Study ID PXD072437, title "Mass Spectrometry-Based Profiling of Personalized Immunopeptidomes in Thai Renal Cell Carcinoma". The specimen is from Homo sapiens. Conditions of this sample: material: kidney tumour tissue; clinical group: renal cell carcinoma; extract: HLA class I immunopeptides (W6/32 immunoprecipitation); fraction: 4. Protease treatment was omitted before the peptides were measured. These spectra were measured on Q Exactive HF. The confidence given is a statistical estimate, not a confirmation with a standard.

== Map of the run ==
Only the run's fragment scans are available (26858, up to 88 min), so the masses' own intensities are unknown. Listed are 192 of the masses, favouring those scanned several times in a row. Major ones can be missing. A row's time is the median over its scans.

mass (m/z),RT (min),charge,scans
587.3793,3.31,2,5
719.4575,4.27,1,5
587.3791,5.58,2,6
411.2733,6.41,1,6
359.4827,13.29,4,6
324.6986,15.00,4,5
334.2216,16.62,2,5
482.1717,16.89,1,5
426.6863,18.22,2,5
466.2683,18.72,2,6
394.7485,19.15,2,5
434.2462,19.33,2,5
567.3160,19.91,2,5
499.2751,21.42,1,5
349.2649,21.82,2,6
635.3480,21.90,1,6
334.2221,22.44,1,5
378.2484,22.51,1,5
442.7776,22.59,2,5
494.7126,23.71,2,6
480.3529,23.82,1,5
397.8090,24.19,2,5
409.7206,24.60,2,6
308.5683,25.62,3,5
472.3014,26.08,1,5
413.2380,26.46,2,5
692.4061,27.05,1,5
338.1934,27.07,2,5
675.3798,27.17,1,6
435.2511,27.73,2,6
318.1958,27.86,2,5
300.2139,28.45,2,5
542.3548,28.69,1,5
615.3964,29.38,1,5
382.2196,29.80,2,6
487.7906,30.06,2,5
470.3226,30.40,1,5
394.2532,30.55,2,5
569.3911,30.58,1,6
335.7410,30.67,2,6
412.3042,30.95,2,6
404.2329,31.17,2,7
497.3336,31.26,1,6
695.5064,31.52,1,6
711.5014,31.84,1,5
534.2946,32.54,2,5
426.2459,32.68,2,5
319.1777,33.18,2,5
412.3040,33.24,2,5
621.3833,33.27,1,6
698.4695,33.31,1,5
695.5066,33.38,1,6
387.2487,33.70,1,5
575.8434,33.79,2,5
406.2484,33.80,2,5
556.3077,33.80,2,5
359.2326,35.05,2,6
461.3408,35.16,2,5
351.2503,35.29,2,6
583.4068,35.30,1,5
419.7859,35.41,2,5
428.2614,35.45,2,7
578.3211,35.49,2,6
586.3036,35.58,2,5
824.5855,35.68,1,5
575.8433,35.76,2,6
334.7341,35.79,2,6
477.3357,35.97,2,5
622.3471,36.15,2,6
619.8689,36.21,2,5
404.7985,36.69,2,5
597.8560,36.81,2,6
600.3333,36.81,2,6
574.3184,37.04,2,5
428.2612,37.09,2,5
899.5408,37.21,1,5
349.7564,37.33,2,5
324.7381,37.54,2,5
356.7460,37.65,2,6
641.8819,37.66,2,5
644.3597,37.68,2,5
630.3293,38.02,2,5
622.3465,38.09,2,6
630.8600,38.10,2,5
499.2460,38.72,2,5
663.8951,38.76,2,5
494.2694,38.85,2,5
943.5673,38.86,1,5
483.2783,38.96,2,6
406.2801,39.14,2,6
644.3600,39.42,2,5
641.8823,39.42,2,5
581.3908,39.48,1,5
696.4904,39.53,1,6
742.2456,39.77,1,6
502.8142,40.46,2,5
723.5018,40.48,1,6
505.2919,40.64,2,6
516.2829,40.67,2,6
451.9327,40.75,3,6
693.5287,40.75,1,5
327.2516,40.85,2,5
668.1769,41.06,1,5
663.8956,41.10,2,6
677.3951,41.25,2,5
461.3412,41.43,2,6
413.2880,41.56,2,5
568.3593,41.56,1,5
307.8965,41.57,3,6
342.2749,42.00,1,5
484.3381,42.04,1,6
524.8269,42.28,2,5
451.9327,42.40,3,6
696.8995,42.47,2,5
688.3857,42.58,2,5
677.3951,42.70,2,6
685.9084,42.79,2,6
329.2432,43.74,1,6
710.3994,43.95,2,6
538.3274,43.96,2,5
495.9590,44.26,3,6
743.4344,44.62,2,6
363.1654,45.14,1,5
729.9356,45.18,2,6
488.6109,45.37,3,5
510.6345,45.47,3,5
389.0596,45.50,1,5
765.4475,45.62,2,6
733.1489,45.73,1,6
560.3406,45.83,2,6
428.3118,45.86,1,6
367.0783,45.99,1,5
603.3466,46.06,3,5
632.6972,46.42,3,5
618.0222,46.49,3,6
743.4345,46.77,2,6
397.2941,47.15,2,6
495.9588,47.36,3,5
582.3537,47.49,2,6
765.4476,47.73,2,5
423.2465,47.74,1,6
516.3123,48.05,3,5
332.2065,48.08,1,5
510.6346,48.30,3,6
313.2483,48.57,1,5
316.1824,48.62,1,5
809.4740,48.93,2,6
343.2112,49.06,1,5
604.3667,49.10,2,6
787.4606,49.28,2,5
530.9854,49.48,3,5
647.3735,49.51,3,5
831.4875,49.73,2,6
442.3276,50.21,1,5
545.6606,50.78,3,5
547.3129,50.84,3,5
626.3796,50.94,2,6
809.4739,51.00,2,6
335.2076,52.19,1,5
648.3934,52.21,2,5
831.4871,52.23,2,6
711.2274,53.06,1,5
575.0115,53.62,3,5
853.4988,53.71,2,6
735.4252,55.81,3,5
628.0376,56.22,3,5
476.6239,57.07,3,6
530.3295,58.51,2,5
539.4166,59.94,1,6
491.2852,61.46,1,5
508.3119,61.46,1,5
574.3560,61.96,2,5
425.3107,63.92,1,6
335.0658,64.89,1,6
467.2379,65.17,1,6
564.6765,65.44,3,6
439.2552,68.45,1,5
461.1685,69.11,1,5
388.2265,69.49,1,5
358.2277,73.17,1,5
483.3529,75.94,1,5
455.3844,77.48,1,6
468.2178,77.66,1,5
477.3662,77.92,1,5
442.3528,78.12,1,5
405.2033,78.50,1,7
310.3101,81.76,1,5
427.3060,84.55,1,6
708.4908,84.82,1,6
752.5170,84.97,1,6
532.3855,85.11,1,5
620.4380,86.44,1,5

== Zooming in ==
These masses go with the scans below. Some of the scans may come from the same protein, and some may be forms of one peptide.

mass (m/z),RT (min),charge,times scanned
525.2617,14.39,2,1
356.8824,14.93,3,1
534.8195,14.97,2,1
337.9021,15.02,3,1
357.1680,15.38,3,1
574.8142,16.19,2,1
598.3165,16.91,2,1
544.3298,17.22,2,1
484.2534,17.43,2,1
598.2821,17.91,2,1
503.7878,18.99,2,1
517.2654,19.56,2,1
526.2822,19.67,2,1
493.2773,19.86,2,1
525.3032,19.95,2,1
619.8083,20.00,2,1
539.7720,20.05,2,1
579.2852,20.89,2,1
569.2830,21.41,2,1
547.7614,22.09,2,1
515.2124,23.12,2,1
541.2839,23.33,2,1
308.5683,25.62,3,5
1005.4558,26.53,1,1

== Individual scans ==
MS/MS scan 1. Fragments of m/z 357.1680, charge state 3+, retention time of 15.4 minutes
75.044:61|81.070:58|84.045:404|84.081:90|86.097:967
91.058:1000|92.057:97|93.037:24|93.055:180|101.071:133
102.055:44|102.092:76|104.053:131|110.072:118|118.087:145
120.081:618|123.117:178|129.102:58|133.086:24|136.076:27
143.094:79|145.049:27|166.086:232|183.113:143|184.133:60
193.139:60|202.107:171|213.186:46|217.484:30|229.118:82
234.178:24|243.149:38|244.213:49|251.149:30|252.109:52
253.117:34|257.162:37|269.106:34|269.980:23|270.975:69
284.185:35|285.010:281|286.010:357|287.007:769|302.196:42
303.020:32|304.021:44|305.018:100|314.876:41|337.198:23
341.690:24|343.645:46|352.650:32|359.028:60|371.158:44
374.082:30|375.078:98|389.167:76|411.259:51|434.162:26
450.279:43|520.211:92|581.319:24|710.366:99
Leading candidate: NHHMPSISF - 0.98
Identified fragments: immonium L/I at 86.097, immonium M at 104.053, immonium H at 110.072, immonium F at 120.081, y1 at 166.086, b2 at 252.109, y2 at 253.117, b6-18(2+) at 343.645, b6(2+) at 352.650, b3-18 at 371.158, b3 at 389.167, b4 at 520.211

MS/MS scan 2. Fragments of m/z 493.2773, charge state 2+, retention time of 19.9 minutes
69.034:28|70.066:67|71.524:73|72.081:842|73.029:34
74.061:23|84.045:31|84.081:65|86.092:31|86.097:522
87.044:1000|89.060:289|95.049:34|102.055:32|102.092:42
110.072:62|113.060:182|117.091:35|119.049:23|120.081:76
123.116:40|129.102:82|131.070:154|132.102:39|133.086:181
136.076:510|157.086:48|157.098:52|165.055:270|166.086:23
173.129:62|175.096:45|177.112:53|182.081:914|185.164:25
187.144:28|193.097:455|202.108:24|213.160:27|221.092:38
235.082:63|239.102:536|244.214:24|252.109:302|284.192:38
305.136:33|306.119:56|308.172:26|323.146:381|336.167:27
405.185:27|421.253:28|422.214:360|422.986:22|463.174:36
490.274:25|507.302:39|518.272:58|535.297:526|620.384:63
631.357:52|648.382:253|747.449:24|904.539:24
Leading candidate: NHAVLLVGY - 0.99
Identified fragments: immonium V at 72.081, immonium L/I at 86.097, immonium H at 110.072, int VG-28 at 129.102, immonium Y at 136.076, int VG at 157.098, y1 at 182.081, int VL-28 at 185.164, int VL at 213.160, y2-18 at 221.092, b2-17 at 235.082, y2 at 239.102, b2 at 252.109, b3-18 at 305.136, b3-17 at 306.119, int HAV at 308.172, b3 at 323.146, b4-17 at 405.185, int HAVL at 421.253, b4 at 422.214, a5 at 507.302, b5-17 at 518.272, b5 at 535.297, a6 at 620.384, b6-17 at 631.357, b6 at 648.382, b7 at 747.449

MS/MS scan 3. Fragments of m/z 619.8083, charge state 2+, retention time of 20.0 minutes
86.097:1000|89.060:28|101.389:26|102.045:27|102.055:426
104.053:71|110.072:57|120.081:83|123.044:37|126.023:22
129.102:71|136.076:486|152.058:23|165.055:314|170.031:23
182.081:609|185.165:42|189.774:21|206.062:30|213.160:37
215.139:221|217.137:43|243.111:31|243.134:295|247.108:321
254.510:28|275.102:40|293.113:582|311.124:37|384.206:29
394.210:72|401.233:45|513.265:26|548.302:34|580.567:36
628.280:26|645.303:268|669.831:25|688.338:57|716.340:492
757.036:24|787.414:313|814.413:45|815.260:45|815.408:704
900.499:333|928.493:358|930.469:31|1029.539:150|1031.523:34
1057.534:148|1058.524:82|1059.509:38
Leading candidate: MLREDAVLEY - 0.99
Identified fragments: immonium L/I at 86.097, immonium E at 102.055, immonium M at 104.053, immonium Y at 136.076, y1 at 182.081, int VL-28 at 185.165, int VL at 213.160, int LE-28 at 215.139, a2 at 217.137, int LE at 243.134, y2-18 at 293.113, y2 at 311.124, b3-17 at 384.206, b3 at 401.233, b5-17 at 628.280, b5 at 645.303, b6 at 716.340, a7 at 787.414, b7 at 815.408, a8 at 900.499, b8 at 928.493, a9 at 1029.539, b9 at 1057.534

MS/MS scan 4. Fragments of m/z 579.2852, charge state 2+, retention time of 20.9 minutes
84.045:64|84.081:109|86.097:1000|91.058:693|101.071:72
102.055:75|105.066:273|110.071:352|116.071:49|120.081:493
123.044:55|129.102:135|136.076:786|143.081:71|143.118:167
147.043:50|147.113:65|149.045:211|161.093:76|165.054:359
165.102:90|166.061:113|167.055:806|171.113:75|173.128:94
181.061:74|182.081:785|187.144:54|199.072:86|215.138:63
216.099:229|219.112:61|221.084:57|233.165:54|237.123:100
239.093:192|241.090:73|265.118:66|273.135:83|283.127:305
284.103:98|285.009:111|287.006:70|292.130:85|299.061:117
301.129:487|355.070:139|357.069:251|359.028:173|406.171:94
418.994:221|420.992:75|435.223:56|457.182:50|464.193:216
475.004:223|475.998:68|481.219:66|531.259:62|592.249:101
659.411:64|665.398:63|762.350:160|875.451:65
Leading candidate: YHYQLGLTY - 0.99
Identified fragments: immonium Q-17 at 84.045, immonium L/I at 86.097, immonium Q at 101.071, immonium H at 110.071, immonium Y at 136.076, y1 at 182.081, y2-18 at 265.118, a2 at 273.135, y2 at 283.127, b2 at 301.129, y4-18 at 435.223, b3 at 464.193, b4 at 592.249, b6 at 762.350, b7 at 875.451

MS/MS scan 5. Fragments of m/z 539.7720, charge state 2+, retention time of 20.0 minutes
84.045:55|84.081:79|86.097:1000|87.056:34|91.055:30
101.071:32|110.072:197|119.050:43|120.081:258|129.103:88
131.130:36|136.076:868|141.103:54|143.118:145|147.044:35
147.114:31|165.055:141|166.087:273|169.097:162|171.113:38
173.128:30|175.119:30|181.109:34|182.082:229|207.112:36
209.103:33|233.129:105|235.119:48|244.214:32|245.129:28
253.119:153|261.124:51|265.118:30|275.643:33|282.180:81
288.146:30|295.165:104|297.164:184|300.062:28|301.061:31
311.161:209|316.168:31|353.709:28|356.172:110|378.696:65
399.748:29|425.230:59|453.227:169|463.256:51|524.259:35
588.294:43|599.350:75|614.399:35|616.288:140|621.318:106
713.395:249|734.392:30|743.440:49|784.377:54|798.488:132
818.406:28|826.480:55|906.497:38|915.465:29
Leading candidate: YPFAHPAIY - 0.98
Identified fragments: immonium L/I at 86.097, immonium H at 110.072, immonium F at 120.081, immonium Y at 136.076, int PA-28 at 141.103, int PA at 169.097, int AH-28 at 181.109, y1 at 182.082, int AH at 209.103, a2 at 233.129, int HP at 235.119, int PF at 245.129, b2 at 261.124, int PAI at 282.180, y2 at 295.165, int PFA at 316.168, int FAH at 356.172, int PFAH at 453.227, y4 at 463.256, a5 at 588.294, b5 at 616.288, int PFAHPA at 621.318, b7 at 784.377, y8 at 915.465

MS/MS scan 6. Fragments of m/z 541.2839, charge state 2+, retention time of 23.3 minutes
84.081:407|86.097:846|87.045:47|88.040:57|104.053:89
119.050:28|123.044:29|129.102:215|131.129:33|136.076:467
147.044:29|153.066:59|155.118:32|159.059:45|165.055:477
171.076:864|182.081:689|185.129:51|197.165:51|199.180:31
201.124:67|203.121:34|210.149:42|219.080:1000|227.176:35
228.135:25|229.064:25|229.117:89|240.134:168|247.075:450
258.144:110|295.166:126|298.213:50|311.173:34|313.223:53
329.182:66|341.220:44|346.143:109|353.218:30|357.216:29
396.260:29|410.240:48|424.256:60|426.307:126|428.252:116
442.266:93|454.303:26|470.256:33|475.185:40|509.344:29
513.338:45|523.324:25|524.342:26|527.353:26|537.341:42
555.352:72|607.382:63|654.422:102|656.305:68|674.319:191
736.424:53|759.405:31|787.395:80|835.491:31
Leading candidate: DMVEKALLY - 0.99
Identified fragments: immonium K-17 at 84.081, immonium L/I at 86.097, a1 at 88.040, immonium M at 104.053, immonium Y at 136.076, y1 at 182.081, int AL at 185.129, int LL-28 at 199.180, int VE-28 at 201.124, a2 at 219.080, int LL at 227.176, b2-18 at 229.064, int VE at 229.117, int EK-18 at 240.134, b2 at 247.075, int EK at 258.144, y2 at 295.166, int ALL at 298.213, int EKA-18 at 311.173, int KAL at 313.223, int EKA at 329.182, b3 at 346.143, int KALL at 426.307, int VEKA at 428.252, int EKAL at 442.266, b4 at 475.185, y5 at 607.382, b6-18 at 656.305, b6 at 674.319, y6 at 736.424, a7 at 759.405, b7 at 787.395, y7 at 835.491

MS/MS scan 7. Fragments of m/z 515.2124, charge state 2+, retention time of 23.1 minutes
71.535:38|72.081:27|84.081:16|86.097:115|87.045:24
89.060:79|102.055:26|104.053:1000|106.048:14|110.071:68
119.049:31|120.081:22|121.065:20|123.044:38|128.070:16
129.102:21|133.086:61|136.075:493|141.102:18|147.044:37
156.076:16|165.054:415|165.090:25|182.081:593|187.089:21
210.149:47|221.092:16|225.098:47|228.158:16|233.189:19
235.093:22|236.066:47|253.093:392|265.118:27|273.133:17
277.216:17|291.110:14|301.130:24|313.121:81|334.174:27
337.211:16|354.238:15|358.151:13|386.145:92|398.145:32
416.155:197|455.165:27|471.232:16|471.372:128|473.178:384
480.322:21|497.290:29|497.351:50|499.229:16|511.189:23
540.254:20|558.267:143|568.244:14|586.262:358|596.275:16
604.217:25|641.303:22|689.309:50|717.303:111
Leading candidate: DHYGIMMY - 0.99
Identified fragments: immonium L/I at 86.097, immonium M at 104.053, immonium H at 110.071, immonium Y at 136.075, y1 at 182.081, int YG at 221.092, a2 at 225.098, b2 at 253.093, int HY-28 at 273.133, int HY at 301.130, y2 at 313.121, int YGI at 334.174, int HYG at 358.151, b3-18 at 398.145, b3 at 416.155, b4-18 at 455.165, int HYGI at 471.232, b4 at 473.178, a5 at 558.267, b5 at 586.262, a6 at 689.309, b6 at 717.303

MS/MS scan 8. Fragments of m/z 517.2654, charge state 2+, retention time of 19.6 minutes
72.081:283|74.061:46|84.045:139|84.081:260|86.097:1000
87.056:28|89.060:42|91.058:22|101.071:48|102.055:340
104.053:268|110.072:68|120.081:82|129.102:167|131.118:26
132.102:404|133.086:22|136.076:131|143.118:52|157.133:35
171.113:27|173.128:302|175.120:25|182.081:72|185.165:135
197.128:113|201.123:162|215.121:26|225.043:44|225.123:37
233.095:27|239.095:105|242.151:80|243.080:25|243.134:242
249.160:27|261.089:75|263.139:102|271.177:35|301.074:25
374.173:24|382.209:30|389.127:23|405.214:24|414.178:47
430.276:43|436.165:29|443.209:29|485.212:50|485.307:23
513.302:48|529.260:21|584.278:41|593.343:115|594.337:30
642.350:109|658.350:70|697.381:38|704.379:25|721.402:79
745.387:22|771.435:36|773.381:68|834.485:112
Leading candidate: KAAELEMEL - 0.98
Identified fragments: immonium E-18 at 84.045, immonium K-17 at 84.081, immonium L/I at 86.097, immonium E at 102.055, immonium M at 104.053, y1 at 132.102, y2-18 at 243.134, b3 at 271.177, y3-18 at 374.173, b4-18 at 382.209, b8-17(2+) at 443.209, a5 at 485.307, b5 at 513.302, b6 at 642.350, a7 at 745.387, b7 at 773.381

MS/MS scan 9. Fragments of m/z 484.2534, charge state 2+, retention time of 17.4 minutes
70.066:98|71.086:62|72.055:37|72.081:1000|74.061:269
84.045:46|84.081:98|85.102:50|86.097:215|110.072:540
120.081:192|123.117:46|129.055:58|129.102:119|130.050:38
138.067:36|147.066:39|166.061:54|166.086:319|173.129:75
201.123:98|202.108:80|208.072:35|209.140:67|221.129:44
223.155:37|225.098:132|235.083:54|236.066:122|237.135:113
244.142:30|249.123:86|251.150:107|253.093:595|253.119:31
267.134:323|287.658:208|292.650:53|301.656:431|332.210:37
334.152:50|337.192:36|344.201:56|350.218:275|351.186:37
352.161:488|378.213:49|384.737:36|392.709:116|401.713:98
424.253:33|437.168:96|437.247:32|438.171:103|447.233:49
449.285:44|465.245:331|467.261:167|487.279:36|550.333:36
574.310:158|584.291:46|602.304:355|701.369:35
Leading candidate: DHVLHVTF - 0.98
Identified fragments: immonium V at 72.081, immonium T at 74.061, immonium L/I at 86.097, immonium H at 110.072, immonium F at 120.081, y1 at 166.086, int VT-28 at 173.129, int VT at 201.123, int HV-28 at 209.140, int LH-28 at 223.155, a2 at 225.098, b2-18 at 235.083, int HV at 237.135, y2-18 at 249.123, int LH at 251.150, b2 at 253.093, y2 at 267.134, b5-18(2+) at 292.650, b5(2+) at 301.656, b3-18 at 334.152, int HVL at 350.218, b6(2+) at 351.186, b3 at 352.161, b7-18(2+) at 392.709, b7(2+) at 401.713, a4 at 437.247, b4-18 at 447.233, int VLHV at 449.285, b4 at 465.245, int HVLH at 487.279, a5 at 574.310, b5-18 at 584.291, b5 at 602.304, b6 at 701.369

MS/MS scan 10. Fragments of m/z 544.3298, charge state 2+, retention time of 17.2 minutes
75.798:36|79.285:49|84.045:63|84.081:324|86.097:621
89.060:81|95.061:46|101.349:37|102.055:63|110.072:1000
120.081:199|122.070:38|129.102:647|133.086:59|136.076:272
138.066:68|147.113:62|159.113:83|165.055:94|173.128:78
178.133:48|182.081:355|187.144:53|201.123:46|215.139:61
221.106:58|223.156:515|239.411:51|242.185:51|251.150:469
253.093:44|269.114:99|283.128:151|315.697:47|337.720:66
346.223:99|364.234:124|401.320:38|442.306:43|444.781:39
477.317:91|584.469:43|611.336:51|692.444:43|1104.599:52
Leading candidate: HLLLKSLTY - 0.99
Identified fragments: immonium K-17 at 84.081, immonium L/I at 86.097, immonium H at 110.072, immonium Y at 136.076, int SL-28 at 173.128, y1 at 182.081, int LT-28 at 187.144, int SL at 201.123, int LT at 215.139, a2 at 223.156, int LK at 242.185, b2 at 251.150, y2 at 283.128, b6-18(2+) at 337.720, b3-18 at 346.223, b3 at 364.234, b8-18(2+) at 444.781, b4 at 477.317, y5 at 611.336, b6 at 692.444

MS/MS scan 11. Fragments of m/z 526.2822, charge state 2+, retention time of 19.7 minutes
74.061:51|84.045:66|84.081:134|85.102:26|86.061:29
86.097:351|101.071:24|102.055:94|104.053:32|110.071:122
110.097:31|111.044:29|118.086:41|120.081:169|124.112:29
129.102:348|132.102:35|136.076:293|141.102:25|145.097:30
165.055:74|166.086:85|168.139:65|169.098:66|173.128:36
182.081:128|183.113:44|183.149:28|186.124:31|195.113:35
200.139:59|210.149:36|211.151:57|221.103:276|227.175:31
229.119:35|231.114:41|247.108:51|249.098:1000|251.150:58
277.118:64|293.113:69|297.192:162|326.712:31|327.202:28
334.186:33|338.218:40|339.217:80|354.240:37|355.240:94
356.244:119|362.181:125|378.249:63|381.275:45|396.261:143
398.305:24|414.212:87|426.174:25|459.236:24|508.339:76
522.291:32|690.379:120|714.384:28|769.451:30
Leading candidate: (pyro)-QHLPAKVEF - 0.95
Identified fragments: a1 at 84.045, immonium K-17 at 84.081, immonium L/I at 86.097, immonium Q at 101.071, immonium E at 102.055, immonium H at 110.071, immonium F at 120.081, int PA-28 at 141.102, y1 at 166.086, int PA at 169.098, int AK at 200.139, a2 at 221.103, int VE at 229.119, b2 at 249.098, int HL at 251.150, y2-18 at 277.118, int PAK at 297.192, a3 at 334.186, b3 at 362.181, int PAKV at 396.261, b4 at 459.236, y4 at 522.291, y6 at 690.379

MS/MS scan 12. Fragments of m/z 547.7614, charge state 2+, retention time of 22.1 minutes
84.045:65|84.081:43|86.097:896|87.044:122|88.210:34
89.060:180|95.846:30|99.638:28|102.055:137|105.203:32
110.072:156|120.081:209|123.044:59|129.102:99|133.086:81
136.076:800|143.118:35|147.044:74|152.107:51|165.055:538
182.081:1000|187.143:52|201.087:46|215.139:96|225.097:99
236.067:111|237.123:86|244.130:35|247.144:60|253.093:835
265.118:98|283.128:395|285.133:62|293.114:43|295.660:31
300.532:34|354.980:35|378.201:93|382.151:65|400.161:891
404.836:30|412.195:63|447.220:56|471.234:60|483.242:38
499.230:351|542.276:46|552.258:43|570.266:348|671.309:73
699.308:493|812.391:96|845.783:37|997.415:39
Leading candidate: DHFVAELTY - 0.99
Identified fragments: immonium E-18 at 84.045, immonium L/I at 86.097, immonium E at 102.055, immonium H at 110.072, immonium F at 120.081, immonium Y at 136.076, y1 at 182.081, int LT-28 at 187.143, int AE at 201.087, int LT at 215.139, a2 at 225.097, int FV at 247.144, b2 at 253.093, y2-18 at 265.118, y2 at 283.128, int HF at 285.133, y3-18 at 378.201, b3-18 at 382.151, b3 at 400.161, int FVAE at 447.220, a4 at 471.234, b4 at 499.230, b5-18 at 552.258, b5 at 570.266, b6 at 699.308, b7 at 812.391

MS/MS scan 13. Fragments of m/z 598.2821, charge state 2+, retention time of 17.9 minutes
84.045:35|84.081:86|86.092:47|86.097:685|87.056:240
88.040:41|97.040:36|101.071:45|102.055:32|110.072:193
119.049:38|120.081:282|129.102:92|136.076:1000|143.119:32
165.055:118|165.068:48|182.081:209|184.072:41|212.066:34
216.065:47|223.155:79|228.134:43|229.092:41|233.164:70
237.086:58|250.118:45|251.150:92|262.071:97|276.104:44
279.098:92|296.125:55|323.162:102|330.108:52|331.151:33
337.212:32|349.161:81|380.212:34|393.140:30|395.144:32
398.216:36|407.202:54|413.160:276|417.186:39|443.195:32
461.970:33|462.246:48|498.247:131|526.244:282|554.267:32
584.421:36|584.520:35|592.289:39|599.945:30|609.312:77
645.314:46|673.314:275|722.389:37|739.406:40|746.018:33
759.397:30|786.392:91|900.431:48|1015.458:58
Leading candidate: M(ox)QHIFLNNY - 0.99
Identified fragments: immonium Q-17 at 84.045, immonium L/I at 86.097, immonium N at 87.056, immonium Q at 101.071, immonium H at 110.072, immonium F at 120.081, immonium Y at 136.076, y1 at 182.081, int HI-28 at 223.155, int LN at 228.134, int NN at 229.092, int HI at 251.150, b2 at 276.104, y2-17 at 279.098, y2 at 296.125, b3-64 at 349.161, y3-17 at 393.140, b3-18 at 395.144, int HIF at 398.216, b3 at 413.160, b4-64 at 462.246, a4 at 498.247, b4 at 526.244, b5-64 at 609.312, a5 at 645.314, b5 at 673.314, b6 at 786.392, b7 at 900.431

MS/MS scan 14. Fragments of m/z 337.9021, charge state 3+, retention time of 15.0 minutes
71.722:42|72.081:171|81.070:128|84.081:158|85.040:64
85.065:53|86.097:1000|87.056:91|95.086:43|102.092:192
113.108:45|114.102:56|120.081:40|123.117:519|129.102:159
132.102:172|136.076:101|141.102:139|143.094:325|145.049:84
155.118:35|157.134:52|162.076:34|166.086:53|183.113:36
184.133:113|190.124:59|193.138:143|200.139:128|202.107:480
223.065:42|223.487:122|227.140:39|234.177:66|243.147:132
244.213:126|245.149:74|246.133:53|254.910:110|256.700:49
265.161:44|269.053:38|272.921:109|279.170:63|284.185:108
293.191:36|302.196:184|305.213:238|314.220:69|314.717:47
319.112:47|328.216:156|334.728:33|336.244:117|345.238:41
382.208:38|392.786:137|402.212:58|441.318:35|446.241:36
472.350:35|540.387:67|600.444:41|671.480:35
Leading candidate: NIIAKKIVL - 0.99
Identified fragments: immonium V at 72.081, immonium K-17 at 84.081, immonium L/I at 86.097, a1 at 87.056, y1 at 132.102, a2 at 200.139, b6(2+) at 334.728, y6(2+) at 336.244, y7(2+) at 392.786, int IAKK at 441.318, y4 at 472.350, y5 at 600.444, y6 at 671.480

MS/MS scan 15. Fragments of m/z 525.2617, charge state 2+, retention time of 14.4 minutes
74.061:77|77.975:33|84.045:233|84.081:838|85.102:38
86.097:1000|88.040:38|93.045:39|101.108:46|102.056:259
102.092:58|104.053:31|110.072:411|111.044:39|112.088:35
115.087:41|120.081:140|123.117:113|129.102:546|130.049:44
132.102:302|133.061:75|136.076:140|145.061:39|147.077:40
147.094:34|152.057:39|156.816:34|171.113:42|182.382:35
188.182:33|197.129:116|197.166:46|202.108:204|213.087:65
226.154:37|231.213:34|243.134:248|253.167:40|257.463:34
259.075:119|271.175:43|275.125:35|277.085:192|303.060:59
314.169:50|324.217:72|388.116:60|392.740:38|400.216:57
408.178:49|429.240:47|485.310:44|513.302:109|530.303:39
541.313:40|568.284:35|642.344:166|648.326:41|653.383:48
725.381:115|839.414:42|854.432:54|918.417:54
Against scan 8, the neutral mass is about 15.99 Da heavier. Recurring here: that scan's b3, b5, b6 and y1.
Leading candidate: KAAELEM(ox)EL - 0.98
Identified fragments: immonium E-18 at 84.045, immonium K-17 at 84.081, immonium L/I at 86.097, a1 at 101.108, immonium E at 102.056, immonium M at 104.053, y1 at 132.102, y2-18 at 243.134, b3-18 at 253.167, b3 at 271.175, int AEL at 314.169, b4 at 400.216, y3 at 408.178, b5 at 513.302, b6 at 642.344, b7-64 at 725.381, b8 at 918.417

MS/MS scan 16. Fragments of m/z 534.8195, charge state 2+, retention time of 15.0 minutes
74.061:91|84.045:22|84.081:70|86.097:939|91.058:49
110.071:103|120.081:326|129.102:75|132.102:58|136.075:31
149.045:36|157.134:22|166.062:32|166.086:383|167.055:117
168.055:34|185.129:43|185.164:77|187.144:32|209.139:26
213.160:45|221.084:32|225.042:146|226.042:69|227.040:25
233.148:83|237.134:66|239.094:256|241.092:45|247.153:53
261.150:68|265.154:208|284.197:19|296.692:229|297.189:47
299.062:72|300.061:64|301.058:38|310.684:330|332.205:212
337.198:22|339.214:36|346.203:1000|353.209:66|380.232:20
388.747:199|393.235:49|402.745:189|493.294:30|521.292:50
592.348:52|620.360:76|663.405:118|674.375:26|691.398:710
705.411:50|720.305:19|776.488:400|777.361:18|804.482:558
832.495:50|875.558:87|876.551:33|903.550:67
Leading candidate: VHRQVAIVF - 0.99
Identified fragments: immonium Q-17 at 84.045, immonium L/I at 86.097, immonium H at 110.071, immonium F at 120.081, int AI-28 at 157.134, y1 at 166.086, int AI at 185.129, int IV-28 at 185.164, a2 at 209.139, int IV at 213.160, b2 at 237.134, b4(2+) at 261.150, y2 at 265.154, int VAI at 284.197, b5(2+) at 310.684, b6-18(2+) at 337.198, b6(2+) at 346.203, b3 at 393.235, b7(2+) at 402.745, b4 at 521.292, b5 at 620.360, a6 at 663.405, b6-17 at 674.375, b6 at 691.398, a7 at 776.488, b7 at 804.482, y7 at 832.495, a8 at 875.558, b8 at 903.550

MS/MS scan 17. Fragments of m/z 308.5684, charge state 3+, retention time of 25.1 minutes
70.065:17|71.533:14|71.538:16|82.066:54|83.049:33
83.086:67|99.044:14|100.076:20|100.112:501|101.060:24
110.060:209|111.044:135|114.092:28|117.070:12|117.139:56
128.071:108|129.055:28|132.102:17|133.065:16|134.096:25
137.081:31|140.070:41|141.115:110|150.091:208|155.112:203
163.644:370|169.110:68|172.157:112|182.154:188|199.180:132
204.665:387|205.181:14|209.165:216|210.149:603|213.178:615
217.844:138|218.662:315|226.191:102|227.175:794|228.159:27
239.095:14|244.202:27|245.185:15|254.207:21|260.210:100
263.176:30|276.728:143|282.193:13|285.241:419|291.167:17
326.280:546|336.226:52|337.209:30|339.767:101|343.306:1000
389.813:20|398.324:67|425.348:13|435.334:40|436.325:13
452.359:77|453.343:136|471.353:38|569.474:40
Leading candidate: unknown

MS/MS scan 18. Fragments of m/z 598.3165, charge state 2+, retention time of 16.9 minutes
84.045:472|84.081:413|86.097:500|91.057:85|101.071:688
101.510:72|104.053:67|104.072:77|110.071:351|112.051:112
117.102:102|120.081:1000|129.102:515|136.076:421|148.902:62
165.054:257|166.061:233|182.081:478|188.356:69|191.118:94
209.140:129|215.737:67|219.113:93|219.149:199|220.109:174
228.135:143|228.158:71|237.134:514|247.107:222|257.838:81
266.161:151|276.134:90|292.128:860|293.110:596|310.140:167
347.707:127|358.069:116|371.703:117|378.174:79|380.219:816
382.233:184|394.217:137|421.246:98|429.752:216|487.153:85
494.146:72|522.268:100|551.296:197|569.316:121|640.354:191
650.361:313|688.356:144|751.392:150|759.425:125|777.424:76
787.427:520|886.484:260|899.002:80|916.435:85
Leading candidate: VHKGFAFVQY - 0.99
Identified fragments: immonium Q-17 at 84.045, immonium K-17 at 84.081, immonium Q at 101.071, immonium H at 110.071, immonium F at 120.081, immonium Y at 136.076, y1 at 182.081, a2 at 209.140, b2 at 237.134, int GFA at 276.134, y2-18 at 292.128, y2-17 at 293.110, y2 at 310.140, b7(2+) at 394.217, b5 at 569.316, b6 at 640.354, a7 at 759.425, b7 at 787.427, b8 at 886.484

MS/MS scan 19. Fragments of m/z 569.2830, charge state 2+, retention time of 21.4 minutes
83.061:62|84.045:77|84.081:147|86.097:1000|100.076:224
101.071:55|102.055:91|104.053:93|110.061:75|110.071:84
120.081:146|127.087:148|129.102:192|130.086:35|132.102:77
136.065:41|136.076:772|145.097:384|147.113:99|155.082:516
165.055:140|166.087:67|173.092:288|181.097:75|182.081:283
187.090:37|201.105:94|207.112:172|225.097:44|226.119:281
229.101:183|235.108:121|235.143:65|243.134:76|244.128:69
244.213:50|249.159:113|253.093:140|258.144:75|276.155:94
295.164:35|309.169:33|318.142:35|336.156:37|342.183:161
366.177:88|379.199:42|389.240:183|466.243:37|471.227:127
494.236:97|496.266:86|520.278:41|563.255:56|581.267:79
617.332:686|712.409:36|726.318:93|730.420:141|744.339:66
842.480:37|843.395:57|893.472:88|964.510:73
Leading candidate: DHLQSYVIY - 0.99
Identified fragments: immonium Q-17 at 84.045, immonium L/I at 86.097, immonium Q at 101.071, immonium H at 110.071, immonium Y at 136.076, y1 at 182.081, a2 at 225.097, b2 at 253.093, y2 at 295.164, b3 at 366.177, a4 at 466.243, b4 at 494.236, b5-18 at 563.255, b5 at 581.267, b6-18 at 726.318, b7 at 843.395

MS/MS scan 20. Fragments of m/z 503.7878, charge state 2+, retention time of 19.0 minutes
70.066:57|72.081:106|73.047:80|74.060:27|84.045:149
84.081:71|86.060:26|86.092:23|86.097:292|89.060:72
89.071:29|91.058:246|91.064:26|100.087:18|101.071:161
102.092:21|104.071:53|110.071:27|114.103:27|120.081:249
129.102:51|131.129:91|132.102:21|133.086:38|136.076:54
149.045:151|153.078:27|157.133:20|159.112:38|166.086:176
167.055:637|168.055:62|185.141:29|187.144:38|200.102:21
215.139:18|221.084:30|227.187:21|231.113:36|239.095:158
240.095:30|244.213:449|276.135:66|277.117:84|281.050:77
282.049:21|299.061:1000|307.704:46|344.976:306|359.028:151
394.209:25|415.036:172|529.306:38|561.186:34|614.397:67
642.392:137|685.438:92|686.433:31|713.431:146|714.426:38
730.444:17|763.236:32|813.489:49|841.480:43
Leading candidate: TLRASLAQF - 0.98
Identified fragments: a1 at 74.060, immonium Q-17 at 84.045, immonium L/I at 86.097, immonium Q at 101.071, immonium F at 120.081, y1 at 166.086, a2 at 187.144, b2 at 215.139, y2-18 at 276.135, y2-17 at 277.117, b5 at 529.306, a6 at 614.397, b6 at 642.392, a7 at 685.438, b7 at 713.431, a8 at 813.489, b8 at 841.480

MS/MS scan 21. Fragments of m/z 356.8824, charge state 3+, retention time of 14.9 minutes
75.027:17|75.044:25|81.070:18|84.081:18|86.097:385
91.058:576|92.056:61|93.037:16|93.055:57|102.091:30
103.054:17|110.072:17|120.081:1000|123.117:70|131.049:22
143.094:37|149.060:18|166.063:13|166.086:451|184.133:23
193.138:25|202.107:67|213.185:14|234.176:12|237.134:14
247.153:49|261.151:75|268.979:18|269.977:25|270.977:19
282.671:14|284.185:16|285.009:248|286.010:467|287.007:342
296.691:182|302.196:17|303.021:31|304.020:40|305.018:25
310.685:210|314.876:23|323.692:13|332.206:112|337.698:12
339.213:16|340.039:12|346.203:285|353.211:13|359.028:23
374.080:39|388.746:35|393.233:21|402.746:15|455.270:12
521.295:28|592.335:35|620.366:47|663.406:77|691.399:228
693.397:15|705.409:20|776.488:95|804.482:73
The same neutral mass as scan 16, in a different charge state and at about the same time. Recurring here: scan 16's b4(2+), b5, b5(2+), b6, b6(2+), b7, b7(2+) and y1.
Leading candidate: VHRQVAIVF - 0.99
Identified fragments: immonium L/I at 86.097, immonium H at 110.072, immonium F at 120.081, y1 at 166.086, b2 at 237.134, b4(2+) at 261.151, b5(2+) at 310.685, b6(2+) at 346.203, b3 at 393.233, b7(2+) at 402.746, int RQVA at 455.270, b4 at 521.295, b5 at 620.366, a6 at 663.406, b6 at 691.399, a7 at 776.488, b7 at 804.482

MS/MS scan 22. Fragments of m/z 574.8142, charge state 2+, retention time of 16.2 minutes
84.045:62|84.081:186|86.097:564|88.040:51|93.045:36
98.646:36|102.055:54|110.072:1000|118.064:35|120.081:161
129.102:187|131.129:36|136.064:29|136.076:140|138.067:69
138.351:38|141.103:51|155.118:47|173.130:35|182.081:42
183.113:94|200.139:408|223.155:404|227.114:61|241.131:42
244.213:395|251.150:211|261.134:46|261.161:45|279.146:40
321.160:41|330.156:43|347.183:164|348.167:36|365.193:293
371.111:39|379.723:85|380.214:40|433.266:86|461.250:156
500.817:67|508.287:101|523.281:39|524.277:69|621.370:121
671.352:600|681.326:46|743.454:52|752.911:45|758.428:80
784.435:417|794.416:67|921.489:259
Leading candidate: NIHIFVSRY - 0.99
Identified fragments: immonium L/I at 86.097, immonium H at 110.072, immonium F at 120.081, immonium Y at 136.076, y1 at 182.081, a2 at 200.139, int IH-28 at 223.155, int IH at 251.150, int IF at 261.161, b3-18 at 347.183, b3-17 at 348.167, b3 at 365.193, y7(2+) at 461.250, y4 at 524.277, y5 at 671.352, y6 at 784.435, b7-17 at 794.416, y7 at 921.489

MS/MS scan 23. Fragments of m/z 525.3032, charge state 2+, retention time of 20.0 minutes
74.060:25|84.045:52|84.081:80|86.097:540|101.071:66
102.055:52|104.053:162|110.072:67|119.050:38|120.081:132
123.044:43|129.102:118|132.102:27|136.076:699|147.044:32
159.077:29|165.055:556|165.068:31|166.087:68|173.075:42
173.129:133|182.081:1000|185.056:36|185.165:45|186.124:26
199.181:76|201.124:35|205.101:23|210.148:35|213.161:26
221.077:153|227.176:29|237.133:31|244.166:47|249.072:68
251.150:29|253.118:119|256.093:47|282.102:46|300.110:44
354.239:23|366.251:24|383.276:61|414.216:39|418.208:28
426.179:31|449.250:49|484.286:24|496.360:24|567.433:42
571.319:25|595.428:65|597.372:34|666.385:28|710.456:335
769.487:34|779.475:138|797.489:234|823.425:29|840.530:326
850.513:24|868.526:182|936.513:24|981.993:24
Leading candidate: ILRLVDSAY - 0.99
Identified fragments: immonium L/I at 86.097, immonium Y at 136.076, int SA at 159.077, y1 at 182.081, int LV-28 at 185.165, a2 at 199.181, int LV at 213.161, b2 at 227.176, y2 at 253.118, b3-17 at 366.251, b3 at 383.276, int RLVD at 484.286, b4 at 496.360, a5 at 567.433, b5 at 595.428, b6 at 710.456, b7-18 at 779.475, b7 at 797.489, y7 at 823.425, a8 at 840.530, b8-18 at 850.513, b8 at 868.526, y8 at 936.513

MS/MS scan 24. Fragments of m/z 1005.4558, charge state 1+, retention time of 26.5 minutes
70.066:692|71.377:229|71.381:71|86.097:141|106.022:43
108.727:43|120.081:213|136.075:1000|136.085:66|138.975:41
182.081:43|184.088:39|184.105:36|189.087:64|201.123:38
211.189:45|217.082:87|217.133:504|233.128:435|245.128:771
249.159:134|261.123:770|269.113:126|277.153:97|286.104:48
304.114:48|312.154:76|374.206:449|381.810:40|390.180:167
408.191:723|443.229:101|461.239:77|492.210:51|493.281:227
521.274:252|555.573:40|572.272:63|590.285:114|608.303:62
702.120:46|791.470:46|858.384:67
Leading candidate: FPYLSESY - 0.99
Identified fragments: immonium P at 70.066, immonium L/I at 86.097, immonium F at 120.081, immonium Y at 136.075, y1 at 182.081, int SE-28 at 189.087, int LS at 201.123, int SE at 217.082, a2 at 217.133, int PY-28 at 233.128, b2 at 245.128, int YL-28 at 249.159, int PY at 261.123, y2 at 269.113, int YL at 277.153, int SES-18 at 286.104, int SES at 304.114, int PYL at 374.206, b3 at 408.191, int PYLS at 461.239, a4 at 493.281, b4 at 521.274, b5 at 608.303, y7 at 858.384

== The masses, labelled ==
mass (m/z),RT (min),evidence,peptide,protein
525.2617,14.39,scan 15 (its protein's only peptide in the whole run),KAAELEM(ox)EL,PFDN2 (rests on one peptide)
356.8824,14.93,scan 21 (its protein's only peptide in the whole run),VHRQVAIVF,REL (or a close relative) (rests on one peptide)
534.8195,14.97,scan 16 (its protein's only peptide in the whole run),VHRQVAIVF,REL (or a close relative) (rests on one peptide)
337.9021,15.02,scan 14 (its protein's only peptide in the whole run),NIIAKKIVL,ODC1 (rests on one peptide)
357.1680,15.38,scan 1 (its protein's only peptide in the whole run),NHHMPSISF,SHC2 (rests on one peptide)
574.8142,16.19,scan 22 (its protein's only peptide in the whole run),NIHIFVSRY,WASHC4 (rests on one peptide)
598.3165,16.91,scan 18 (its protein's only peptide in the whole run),VHKGFAFVQY,HNRNPCL1 (or a close relative) (rests on one peptide)
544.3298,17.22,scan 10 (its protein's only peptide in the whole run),HLLLKSLTY,SLC25A46 (rests on one peptide)
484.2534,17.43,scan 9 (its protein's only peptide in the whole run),DHVLHVTF,PARN (rests on one peptide)
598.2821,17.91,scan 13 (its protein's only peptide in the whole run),M(ox)QHIFLNNY,ITPR3 (rests on one peptide)
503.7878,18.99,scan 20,TLRASLAQF,SYNE2
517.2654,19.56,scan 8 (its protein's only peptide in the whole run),KAAELEMEL,PFDN2 (rests on one peptide)
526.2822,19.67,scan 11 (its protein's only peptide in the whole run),(pyro)-QHLPAKVEF,PIK3AP1 (rests on one peptide)
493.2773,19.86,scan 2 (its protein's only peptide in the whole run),NHAVLLVGY,CTSC (rests on one peptide)
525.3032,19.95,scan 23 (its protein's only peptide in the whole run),ILRLVDSAY,CARD10 (rests on one peptide)
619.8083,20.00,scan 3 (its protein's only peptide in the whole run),MLREDAVLEY,MSN (rests on one peptide)
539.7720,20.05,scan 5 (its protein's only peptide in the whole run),YPFAHPAIY,SMCR8 (rests on one peptide)
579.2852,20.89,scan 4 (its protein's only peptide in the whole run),YHYQLGLTY,SKIC3 (rests on one peptide)
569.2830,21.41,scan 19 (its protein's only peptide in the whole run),DHLQSYVIY,EXOC1 (rests on one peptide)
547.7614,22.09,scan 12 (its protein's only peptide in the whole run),DHFVAELTY,GLOD4 (rests on one peptide)
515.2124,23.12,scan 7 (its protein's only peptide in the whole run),DHYGIMMY,MORC3 (rests on one peptide)
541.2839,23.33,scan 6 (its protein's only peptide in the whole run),DMVEKALLY,MYO1D (rests on one peptide)
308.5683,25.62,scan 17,not assigned,-
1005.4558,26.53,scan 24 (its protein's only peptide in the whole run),FPYLSESY,NAGK (rests on one peptide)